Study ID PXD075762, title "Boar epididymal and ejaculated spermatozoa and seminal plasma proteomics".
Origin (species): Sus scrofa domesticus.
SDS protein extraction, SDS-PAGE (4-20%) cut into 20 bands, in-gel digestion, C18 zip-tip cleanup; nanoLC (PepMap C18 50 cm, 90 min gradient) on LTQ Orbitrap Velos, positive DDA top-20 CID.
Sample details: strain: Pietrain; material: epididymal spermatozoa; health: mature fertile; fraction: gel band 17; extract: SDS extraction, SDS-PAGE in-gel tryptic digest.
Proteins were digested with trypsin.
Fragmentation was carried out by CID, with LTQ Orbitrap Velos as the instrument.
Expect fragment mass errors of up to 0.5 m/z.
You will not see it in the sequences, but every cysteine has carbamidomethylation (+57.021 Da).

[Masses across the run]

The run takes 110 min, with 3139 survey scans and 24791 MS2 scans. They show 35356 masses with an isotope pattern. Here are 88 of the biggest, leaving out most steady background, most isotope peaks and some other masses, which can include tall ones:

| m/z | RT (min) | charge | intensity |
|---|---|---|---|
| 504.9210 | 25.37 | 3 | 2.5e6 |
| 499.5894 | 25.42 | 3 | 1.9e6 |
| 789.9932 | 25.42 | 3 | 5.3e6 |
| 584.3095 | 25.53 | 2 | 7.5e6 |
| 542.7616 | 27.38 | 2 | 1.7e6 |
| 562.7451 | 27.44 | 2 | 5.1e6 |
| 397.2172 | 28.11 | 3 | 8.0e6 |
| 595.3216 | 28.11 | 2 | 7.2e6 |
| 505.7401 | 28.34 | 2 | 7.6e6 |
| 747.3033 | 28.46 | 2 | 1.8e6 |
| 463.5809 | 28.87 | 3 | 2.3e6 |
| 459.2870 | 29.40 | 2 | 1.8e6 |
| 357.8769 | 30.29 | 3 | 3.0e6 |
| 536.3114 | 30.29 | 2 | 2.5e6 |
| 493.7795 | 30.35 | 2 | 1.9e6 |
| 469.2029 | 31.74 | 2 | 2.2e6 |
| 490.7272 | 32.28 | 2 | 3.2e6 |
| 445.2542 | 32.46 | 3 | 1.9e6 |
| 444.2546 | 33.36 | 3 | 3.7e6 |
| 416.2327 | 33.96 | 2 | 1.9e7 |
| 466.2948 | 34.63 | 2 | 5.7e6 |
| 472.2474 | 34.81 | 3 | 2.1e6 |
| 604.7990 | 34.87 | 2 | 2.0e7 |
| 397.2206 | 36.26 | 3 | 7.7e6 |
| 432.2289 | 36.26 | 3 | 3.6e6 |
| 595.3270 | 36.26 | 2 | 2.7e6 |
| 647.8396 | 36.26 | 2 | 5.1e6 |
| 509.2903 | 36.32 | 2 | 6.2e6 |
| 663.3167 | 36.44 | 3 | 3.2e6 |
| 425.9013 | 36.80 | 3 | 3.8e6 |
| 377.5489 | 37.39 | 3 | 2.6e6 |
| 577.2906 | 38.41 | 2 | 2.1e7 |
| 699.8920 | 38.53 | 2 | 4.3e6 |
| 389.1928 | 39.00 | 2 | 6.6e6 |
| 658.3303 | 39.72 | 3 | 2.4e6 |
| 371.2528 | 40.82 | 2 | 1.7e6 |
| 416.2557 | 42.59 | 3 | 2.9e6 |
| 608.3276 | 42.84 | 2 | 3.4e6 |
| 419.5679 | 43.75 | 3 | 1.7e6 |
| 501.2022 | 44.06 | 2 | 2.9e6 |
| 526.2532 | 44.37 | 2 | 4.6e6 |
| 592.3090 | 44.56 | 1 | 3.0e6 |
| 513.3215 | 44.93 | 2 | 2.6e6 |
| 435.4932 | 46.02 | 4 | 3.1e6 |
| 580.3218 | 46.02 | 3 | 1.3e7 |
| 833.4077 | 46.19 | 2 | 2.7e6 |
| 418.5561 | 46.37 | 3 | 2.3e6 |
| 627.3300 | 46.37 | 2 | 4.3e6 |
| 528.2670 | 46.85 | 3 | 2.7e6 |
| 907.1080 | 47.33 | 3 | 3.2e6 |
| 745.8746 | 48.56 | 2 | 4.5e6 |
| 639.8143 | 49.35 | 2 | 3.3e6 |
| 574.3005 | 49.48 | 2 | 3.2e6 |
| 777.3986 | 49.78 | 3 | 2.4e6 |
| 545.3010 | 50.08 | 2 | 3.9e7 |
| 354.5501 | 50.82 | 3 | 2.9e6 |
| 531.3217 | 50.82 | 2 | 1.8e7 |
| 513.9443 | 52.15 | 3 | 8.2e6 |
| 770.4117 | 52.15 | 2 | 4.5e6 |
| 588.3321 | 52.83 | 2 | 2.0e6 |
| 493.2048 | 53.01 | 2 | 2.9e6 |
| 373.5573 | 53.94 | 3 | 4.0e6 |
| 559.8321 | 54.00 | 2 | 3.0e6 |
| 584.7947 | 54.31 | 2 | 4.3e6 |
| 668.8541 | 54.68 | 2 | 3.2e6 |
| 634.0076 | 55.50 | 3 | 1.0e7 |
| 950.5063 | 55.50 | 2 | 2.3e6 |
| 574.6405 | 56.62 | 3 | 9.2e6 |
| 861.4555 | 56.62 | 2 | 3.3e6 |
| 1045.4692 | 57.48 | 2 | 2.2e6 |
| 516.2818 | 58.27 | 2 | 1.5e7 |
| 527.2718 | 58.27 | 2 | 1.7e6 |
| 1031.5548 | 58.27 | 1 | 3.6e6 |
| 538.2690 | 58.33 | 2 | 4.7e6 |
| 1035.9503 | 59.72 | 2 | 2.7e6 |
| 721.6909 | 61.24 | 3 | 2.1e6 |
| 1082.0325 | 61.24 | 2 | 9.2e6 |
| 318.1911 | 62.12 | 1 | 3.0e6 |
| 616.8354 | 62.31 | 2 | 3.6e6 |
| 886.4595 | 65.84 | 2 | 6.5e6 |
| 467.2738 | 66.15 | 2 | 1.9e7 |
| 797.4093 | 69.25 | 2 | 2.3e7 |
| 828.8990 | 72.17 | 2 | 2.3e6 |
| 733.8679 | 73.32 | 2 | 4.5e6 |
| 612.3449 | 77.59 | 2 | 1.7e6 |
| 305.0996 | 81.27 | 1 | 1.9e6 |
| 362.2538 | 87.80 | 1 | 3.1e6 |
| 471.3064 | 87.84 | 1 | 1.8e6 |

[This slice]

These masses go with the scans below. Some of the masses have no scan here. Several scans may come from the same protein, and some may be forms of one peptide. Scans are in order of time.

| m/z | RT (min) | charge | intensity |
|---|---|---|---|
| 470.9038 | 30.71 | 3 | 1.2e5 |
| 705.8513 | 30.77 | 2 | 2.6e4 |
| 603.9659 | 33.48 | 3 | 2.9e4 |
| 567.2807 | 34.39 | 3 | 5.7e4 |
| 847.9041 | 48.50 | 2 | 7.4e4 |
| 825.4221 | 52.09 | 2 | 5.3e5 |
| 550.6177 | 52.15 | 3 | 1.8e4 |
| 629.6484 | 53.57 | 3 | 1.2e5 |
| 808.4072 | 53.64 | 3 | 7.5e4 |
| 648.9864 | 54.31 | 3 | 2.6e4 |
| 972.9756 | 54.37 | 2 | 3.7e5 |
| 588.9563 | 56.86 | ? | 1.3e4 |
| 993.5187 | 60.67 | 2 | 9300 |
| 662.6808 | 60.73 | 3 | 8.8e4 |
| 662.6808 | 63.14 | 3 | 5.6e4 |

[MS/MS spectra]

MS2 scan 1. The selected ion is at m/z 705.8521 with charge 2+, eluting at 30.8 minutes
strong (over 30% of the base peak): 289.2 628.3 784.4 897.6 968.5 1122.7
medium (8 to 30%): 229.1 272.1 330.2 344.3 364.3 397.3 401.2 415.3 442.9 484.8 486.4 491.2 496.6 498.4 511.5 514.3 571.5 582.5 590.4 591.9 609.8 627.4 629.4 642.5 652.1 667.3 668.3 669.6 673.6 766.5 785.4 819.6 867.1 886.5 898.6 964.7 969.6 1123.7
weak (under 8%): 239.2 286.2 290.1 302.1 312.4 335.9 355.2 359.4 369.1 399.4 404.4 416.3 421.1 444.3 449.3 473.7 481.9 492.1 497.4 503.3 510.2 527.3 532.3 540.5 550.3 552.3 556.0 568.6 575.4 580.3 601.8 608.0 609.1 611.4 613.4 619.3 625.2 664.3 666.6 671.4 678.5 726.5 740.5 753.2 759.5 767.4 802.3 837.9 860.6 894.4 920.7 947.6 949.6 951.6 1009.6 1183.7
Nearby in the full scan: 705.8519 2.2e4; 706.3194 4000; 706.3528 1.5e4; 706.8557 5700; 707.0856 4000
Sequence: IDDVAIVGHSDNR (secure, 99%)
Peaks accounted for: {"289.2": "y2", "404.4": "y3", "491.2": "y4", "628.3": "y5", "784.4": "y7", "897.6": "y8", "968.5": "y9", "484.8": "y9++", "591.9": "y11++", "229.1": "b2", "344.3": "b3", "514.3": "b5", "627.4": "b6", "726.5": "b7", "920.7": "b9", "1122.7": "b11", "272.1": "y2-NH3", "611.4": "y5-NH3", "415.3": "a4", "486.4": "a5", "492.1": "y4 isotope", "629.4": "y5 isotope", "785.4": "y7 isotope", "898.6": "y8 isotope", "969.6": "y9 isotope", "1123.7": "b11 isotope"}

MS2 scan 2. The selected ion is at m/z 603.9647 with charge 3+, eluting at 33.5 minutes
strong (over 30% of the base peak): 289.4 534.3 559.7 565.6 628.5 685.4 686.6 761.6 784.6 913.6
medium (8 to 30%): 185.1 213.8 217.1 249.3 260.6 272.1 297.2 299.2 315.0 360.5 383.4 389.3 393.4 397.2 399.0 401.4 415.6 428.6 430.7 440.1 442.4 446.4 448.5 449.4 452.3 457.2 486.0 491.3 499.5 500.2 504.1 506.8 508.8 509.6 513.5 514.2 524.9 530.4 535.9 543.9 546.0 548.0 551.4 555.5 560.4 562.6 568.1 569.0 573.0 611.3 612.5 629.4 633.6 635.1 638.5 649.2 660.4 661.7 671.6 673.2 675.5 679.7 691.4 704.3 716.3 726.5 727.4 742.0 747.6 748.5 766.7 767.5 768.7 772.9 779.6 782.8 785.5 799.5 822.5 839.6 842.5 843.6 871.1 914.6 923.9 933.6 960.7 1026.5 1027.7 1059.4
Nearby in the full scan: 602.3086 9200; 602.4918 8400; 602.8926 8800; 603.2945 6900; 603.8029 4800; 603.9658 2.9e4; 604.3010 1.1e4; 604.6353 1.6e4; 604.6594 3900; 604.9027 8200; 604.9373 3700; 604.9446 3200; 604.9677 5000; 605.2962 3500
Compared with scan 1, the neutral mass is about 399.18 Da heavier. Shared peaks include scan 1's y2 and y7. Shifted by that mass: that scan's b5 to 913.6 (b8 here).
Sequence: DQRIDDVAIVGHSDNR (secure, 99%)
Peaks accounted for: {"289.4": "y2", "685.4": "y6", "784.6": "y7", "449.4": "y8++", "534.3": "y10++", "513.5": "b4", "842.5": "b7", "913.6": "b8", "704.3": "b13++", "761.6": "b14++", "767.5": "y7-NH3", "726.5": "b6-NH3", "315.0": "b5++ or y5++", "628.5": "y5 or b5", "686.6": "y6 isotope", "785.5": "y7 isotope", "914.6": "b8 isotope"}

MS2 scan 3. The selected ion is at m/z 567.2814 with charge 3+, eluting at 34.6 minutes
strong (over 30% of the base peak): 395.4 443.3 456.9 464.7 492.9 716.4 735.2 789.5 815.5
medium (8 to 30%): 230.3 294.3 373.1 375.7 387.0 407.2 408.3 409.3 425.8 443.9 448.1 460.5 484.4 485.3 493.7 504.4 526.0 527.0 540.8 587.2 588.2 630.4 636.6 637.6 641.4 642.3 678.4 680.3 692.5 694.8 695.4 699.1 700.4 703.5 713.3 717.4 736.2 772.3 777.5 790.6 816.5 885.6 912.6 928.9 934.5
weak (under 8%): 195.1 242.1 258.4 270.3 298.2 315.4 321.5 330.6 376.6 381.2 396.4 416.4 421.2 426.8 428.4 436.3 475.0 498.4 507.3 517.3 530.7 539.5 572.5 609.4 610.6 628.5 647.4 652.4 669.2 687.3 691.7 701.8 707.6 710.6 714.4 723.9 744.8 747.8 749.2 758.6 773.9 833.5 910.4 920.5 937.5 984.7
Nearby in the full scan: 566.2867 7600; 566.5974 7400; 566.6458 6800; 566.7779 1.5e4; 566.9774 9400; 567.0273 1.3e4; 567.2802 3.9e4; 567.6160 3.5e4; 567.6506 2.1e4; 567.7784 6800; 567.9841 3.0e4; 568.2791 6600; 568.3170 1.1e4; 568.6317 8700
Sequence: LHHSSPILVCM[Oxidation]DFK (secure, 99%)
Peaks accounted for: {"294.3": "y2", "716.4": "y5", "815.5": "y6", "464.7": "y7++", "772.3": "b7", "387.0": "b7++", "885.6": "b8", "443.3": "b8++", "984.7": "b9", "492.9": "b9++", "777.5": "b13++", "641.4": "b6-H2O", "717.4": "y5 isotope", "816.5": "y6 isotope"}

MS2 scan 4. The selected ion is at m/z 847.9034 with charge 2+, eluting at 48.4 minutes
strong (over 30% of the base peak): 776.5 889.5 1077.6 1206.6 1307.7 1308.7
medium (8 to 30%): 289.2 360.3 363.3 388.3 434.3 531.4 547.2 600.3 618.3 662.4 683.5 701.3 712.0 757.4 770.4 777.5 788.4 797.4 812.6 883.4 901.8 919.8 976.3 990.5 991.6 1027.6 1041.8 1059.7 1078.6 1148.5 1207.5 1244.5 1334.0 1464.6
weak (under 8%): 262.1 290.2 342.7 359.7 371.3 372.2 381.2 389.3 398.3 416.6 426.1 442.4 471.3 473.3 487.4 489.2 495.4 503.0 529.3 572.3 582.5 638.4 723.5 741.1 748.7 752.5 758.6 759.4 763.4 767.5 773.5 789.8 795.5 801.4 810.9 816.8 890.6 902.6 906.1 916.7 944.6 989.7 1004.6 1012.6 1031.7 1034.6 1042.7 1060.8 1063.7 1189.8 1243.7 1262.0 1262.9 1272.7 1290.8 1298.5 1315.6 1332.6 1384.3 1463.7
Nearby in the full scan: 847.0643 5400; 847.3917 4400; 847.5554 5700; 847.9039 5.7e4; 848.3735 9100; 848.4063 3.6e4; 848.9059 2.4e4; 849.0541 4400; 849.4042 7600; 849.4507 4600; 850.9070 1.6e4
Sequence: CAGVTESTINDLATSR (secure, 99%)
Peaks accounted for: {"262.1": "y2", "363.3": "y3", "434.3": "y4", "662.4": "y6", "776.5": "y7", "889.5": "y8", "990.5": "y9", "1077.6": "y10", "1206.6": "y11", "1307.7": "y12", "1463.7": "y14", "289.2": "b3", "388.3": "b4", "489.2": "b5", "618.3": "b6", "1148.5": "b11", "1332.6": "b13", "529.3": "y5-H2O", "1290.8": "y12-NH3", "471.3": "b5-H2O", "600.3": "b6-H2O", "788.4": "b8-H2O", "1243.7": "b12-H2O", "1315.6": "b13-NH3", "389.3": "b4 isotope", "777.5": "y7 isotope", "890.6": "y8 isotope", "1078.6": "y10 isotope", "1207.5": "y11 isotope", "1308.7": "y12 isotope"}

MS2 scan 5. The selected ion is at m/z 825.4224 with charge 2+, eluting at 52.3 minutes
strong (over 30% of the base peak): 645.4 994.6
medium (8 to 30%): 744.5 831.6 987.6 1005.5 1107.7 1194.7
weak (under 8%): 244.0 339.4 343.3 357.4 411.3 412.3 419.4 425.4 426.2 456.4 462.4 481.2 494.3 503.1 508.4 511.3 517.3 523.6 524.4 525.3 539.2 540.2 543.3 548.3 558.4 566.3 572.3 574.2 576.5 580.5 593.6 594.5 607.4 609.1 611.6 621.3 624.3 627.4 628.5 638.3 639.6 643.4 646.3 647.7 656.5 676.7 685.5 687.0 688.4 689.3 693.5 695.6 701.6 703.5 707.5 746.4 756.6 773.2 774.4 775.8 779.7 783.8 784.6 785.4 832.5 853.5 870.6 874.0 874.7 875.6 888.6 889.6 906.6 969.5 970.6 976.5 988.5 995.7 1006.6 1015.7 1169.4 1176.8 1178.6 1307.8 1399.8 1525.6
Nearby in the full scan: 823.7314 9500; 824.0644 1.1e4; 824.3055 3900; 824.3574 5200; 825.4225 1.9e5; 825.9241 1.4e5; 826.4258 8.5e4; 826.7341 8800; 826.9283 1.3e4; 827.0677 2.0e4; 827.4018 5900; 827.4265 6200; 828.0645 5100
Sequence: VNELSLYSVPEGQSK (secure, 99%)
Peaks accounted for: {"419.4": "y4", "645.4": "y6", "744.5": "y7", "831.6": "y8", "994.6": "y9", "1107.7": "y10", "1194.7": "y11", "1307.8": "y12", "456.4": "b4", "543.3": "b5", "906.6": "b8", "1005.5": "b9", "627.4": "y6-H2O", "525.3": "b5-H2O", "638.3": "b6-H2O", "888.6": "b8-H2O", "987.6": "b9-H2O", "646.3": "y6 isotope", "832.5": "y8 isotope", "995.7": "y9 isotope", "1006.6": "b9 isotope"}

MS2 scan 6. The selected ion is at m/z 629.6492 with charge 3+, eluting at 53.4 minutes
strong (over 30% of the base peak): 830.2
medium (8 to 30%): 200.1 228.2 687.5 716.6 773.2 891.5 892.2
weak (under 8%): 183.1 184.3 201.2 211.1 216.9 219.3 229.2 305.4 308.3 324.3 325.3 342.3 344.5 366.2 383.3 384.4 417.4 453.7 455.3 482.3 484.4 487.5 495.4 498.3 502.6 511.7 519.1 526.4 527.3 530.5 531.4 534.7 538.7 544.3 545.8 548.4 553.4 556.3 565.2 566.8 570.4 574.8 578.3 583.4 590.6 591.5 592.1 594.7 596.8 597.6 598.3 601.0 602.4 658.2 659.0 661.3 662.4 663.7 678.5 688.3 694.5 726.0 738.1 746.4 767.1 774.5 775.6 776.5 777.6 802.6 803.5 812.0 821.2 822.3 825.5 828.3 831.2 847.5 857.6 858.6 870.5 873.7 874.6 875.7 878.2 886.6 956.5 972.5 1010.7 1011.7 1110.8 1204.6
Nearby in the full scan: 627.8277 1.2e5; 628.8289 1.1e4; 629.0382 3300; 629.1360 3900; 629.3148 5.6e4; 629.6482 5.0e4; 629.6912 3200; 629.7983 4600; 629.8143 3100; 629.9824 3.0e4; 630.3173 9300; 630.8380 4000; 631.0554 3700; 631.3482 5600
Sequence: EPTIQEEERSQDLRR via the M+1 peak (favoured, 75%); alternatively EPTIQ[Deamidated]EEERSQDLRR (outside chance, 5%); alternatively other (outside chance, 20%)
A deamidated peptide is hard to tell from a heavier isotope of the unmodified one.
Peaks accounted for (first sequence): {"687.5": "y5", "774.5": "y6", "530.5": "y8++", "830.2": "y13++", "688.3": "y5 isotope", "775.6": "y6 isotope"}

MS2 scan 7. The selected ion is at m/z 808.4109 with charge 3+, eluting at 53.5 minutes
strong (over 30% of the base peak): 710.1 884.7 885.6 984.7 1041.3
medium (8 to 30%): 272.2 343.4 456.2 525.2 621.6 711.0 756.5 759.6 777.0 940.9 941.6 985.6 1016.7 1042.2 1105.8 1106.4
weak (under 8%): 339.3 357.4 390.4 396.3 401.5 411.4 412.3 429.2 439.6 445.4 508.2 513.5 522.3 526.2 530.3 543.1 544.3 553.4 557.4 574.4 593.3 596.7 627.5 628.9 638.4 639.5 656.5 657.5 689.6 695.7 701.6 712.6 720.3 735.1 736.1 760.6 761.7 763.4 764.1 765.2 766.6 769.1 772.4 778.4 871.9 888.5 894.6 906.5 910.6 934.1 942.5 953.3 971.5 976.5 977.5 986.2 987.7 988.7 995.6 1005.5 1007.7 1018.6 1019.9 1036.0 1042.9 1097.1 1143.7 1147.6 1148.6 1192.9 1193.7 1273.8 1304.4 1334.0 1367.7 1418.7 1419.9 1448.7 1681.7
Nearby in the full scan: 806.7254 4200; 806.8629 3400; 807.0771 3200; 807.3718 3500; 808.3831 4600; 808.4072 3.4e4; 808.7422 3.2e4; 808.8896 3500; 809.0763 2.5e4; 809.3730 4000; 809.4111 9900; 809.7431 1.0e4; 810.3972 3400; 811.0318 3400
Relative to scan 5, the neutral mass is about 773.38 Da heavier. Recurring here: that scan's b4, b8 and b9. Moved by the same mass: scan 5's y6 to 1418.7 (y12 here).
Sequence: VNELSLYSVPEGQSKYVEEPR (secure, 99%)
Peaks accounted for: {"272.2": "y2", "530.3": "y4", "1007.7": "y8", "1418.7": "y12", "710.1": "y12++", "759.6": "y13++", "884.7": "y15++", "940.9": "y16++", "984.7": "y17++", "1041.3": "y18++", "1105.8": "y19++", "343.4": "b3", "456.2": "b4", "656.5": "b6", "906.5": "b8", "1005.5": "b9", "525.2": "b5-H2O", "638.4": "b6-H2O", "888.5": "b8-H2O", "526.2": "b5-H2O isotope", "1419.9": "y12 isotope"}

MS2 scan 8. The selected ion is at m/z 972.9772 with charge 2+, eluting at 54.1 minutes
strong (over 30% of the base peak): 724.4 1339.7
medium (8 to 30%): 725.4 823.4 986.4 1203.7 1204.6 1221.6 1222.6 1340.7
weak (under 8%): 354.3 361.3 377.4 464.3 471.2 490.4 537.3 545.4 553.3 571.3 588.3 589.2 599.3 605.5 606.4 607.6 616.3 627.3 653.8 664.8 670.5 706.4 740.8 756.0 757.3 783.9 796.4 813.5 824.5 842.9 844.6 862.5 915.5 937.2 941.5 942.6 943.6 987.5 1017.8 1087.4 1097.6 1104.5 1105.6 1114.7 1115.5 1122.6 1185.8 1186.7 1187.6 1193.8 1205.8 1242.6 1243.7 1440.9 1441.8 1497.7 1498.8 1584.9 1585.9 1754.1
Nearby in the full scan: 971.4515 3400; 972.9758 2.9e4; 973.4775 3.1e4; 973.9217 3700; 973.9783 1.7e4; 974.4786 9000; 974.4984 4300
Sequence: FNVSGTPQQYVPYSTTR (secure, 99%)
Peaks accounted for: {"464.3": "y4", "627.3": "y5", "724.4": "y6", "823.4": "y7", "986.4": "y8", "1114.7": "y9", "1242.6": "y10", "1339.7": "y11", "670.5": "y11++", "1440.9": "y12", "1497.7": "y13", "606.4": "b6", "1122.6": "b10", "1221.6": "b11", "706.4": "y6-H2O", "588.3": "b6-H2O", "589.2": "b6-NH3", "813.5": "b8-H2O", "942.6": "b9-NH3", "1104.5": "b10-H2O", "1203.7": "b11-H2O", "1204.6": "b11-NH3", "607.6": "b6 isotope", "725.4": "y6 isotope", "824.5": "y7 isotope", "943.6": "b9-NH3 isotope", "987.5": "y8 isotope", "1115.5": "y9 isotope", "1205.8": "b11-NH3 isotope", "1222.6": "b11 isotope", "1243.7": "y10 isotope", "1340.7": "y11 isotope", "1441.8": "y12 isotope", "1498.8": "y13 isotope"}

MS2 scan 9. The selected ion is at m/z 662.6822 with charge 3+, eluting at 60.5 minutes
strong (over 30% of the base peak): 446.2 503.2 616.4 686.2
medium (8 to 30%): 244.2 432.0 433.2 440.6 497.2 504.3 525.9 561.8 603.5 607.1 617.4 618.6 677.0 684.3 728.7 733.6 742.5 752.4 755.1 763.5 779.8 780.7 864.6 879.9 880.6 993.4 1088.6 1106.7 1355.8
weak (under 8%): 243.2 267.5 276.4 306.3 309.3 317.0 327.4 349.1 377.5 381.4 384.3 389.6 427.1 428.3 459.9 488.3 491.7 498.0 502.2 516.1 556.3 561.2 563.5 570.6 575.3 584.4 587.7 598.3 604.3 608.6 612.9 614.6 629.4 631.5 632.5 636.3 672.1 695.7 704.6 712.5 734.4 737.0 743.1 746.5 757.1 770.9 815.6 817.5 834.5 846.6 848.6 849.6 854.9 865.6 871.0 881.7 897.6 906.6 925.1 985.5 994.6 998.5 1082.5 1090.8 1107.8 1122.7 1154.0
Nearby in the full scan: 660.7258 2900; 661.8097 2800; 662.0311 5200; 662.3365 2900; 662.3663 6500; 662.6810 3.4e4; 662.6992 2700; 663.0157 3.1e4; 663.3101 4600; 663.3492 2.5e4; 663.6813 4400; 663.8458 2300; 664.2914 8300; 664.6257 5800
Sequence: KPASN[Deamidated]GQPVLETFIGEAAR (probable, 90%)
Peaks accounted for: {"446.2": "y4", "503.2": "y5", "616.4": "y6", "763.5": "y7", "864.6": "y8", "1106.7": "y10", "384.3": "b4", "556.3": "b6", "684.3": "b7", "880.6": "b9", "440.6": "b9++", "1122.7": "b11", "561.8": "b11++", "686.2": "b13++", "742.5": "b14++", "770.9": "b15++", "871.0": "b17++", "906.6": "b18++", "1088.6": "y10-H2O", "432.0": "b9-H2O++", "677.0": "b13-H2O++", "733.6": "b14-H2O++", "497.2": "y9++ or b10++", "603.5": "y11++ or b12-H2O++", "993.4": "y9 or b10", "504.3": "y5 isotope", "617.4": "y6 isotope", "865.6": "y8 isotope", "881.7": "b9 isotope", "1107.8": "y10 isotope"}

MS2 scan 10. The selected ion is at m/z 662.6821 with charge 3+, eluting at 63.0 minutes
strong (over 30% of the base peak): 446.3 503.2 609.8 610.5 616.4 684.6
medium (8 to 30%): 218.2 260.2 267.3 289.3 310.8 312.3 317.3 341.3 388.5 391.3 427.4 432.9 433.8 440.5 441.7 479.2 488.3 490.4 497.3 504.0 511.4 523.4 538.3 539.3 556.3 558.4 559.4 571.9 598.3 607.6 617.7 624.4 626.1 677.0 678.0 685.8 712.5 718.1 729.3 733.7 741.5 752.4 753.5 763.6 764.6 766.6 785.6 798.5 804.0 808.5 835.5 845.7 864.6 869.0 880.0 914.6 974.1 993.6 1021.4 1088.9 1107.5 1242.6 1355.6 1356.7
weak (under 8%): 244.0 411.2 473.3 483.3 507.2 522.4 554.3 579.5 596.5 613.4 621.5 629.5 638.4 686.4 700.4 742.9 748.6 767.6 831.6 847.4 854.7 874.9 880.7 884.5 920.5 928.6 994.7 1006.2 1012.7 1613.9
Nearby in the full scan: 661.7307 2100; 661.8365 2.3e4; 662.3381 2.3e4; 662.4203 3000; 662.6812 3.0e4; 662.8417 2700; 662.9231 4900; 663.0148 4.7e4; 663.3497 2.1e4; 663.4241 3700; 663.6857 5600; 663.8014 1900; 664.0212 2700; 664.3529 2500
The same precursor as scan 9, but 3 min later. The peaks in common include that scan's b6, b7, y4, y5, y6, y7 and y8.
Sequence: KPASN[Deamidated]GQPVLETFIGEAAR (probable, 90%)
Peaks accounted for: {"317.3": "y3", "446.3": "y4", "503.2": "y5", "616.4": "y6", "763.6": "y7", "864.6": "y8", "845.7": "y16++", "556.3": "b6", "684.6": "b7", "391.3": "b8++", "835.5": "b16++", "847.4": "y8-NH3", "920.5": "y18-H2O++", "538.3": "b6-H2O", "539.3": "b6-NH3", "677.0": "b13-H2O++", "488.3": "b10-H2O++ or y9-H2O++", "497.3": "y9++ or b10++", "993.6": "y9 or b10", "764.6": "y7 isotope"}

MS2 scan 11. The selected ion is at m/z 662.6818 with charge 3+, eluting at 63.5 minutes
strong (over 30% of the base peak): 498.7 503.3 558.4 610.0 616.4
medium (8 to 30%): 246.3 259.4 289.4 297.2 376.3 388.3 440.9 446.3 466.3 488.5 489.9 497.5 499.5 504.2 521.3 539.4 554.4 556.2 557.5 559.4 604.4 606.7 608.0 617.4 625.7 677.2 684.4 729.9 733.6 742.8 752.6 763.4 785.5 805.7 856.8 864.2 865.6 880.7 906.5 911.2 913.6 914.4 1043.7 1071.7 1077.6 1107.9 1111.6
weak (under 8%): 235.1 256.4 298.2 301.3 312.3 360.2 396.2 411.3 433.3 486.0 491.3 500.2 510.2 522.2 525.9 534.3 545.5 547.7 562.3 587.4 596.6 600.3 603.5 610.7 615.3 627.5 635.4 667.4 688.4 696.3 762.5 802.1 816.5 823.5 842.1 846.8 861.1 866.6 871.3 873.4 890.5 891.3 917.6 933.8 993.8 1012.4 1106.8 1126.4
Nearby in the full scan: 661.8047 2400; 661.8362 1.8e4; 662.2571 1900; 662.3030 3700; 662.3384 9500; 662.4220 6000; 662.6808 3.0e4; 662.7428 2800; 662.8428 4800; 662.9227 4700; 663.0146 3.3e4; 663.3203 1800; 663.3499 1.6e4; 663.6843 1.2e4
Same precursor as scan 10. Recurring here: that scan's b6, b7, y4, y5, y6 and y7.
Sequence: KPASN[Deamidated]GQPVLETFIGEAAR (probable, 95%)
Peaks accounted for: {"246.3": "y2", "446.3": "y4", "503.3": "y5", "616.4": "y6", "763.4": "y7", "1106.8": "y10", "802.1": "y15++", "297.2": "b3", "556.2": "b6", "684.4": "b7", "440.9": "b9++", "742.8": "b14++", "906.5": "b18++", "733.6": "b14-H2O++", "488.5": "b10-H2O++ or y9-H2O++", "497.5": "y9++ or b10++", "504.2": "y5 isotope", "617.4": "y6 isotope"}

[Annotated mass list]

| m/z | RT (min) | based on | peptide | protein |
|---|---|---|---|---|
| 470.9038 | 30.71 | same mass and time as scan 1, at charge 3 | IDDVAIVGHSDNR | PFN3 |
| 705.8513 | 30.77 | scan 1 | IDDVAIVGHSDNR | PFN3 |
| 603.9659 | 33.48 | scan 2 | DQRIDDVAIVGHSDNR | PFN3 |
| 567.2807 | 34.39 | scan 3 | LHHSSPILVCM[Oxidation]DFK | ZPBP2 |
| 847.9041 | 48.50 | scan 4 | CAGVTESTINDLATSR | SPINT2 |
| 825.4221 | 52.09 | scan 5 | VNELSLYSVPEGQSK | APOO |
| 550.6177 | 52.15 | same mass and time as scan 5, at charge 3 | VNELSLYSVPEGQSK | APOO |
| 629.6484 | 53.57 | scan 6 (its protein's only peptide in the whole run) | EPTIQEEERSQDLRR via the M+1 peak (uncertain) | CACNA1E (rests on one peptide) |
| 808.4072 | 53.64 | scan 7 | VNELSLYSVPEGQSKYVEEPR | APOO |
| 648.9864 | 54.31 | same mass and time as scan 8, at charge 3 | FNVSGTPQQYVPYSTTR | NDUFA12 |
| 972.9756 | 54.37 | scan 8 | FNVSGTPQQYVPYSTTR | NDUFA12 |
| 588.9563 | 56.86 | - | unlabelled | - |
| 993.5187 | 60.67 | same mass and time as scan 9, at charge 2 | KPASN[Deamidated]GQPVLETFIGEAAR | ACTL9 |
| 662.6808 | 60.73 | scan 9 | KPASN[Deamidated]GQPVLETFIGEAAR | ACTL9 |
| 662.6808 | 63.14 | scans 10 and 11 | KPASN[Deamidated]GQPVLETFIGEAAR | ACTL9 |

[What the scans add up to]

- Scans 1 and 2: 2 peptides of Profilin (PFN3, K4IWU4). These scans cover residues 14-29 of its 137 residues.
- Scans 5 and 7: 2 peptides of MICOS complex subunit (APOO, A0A8D1MC70). These scans cover residues 37-57 of its 198 residues.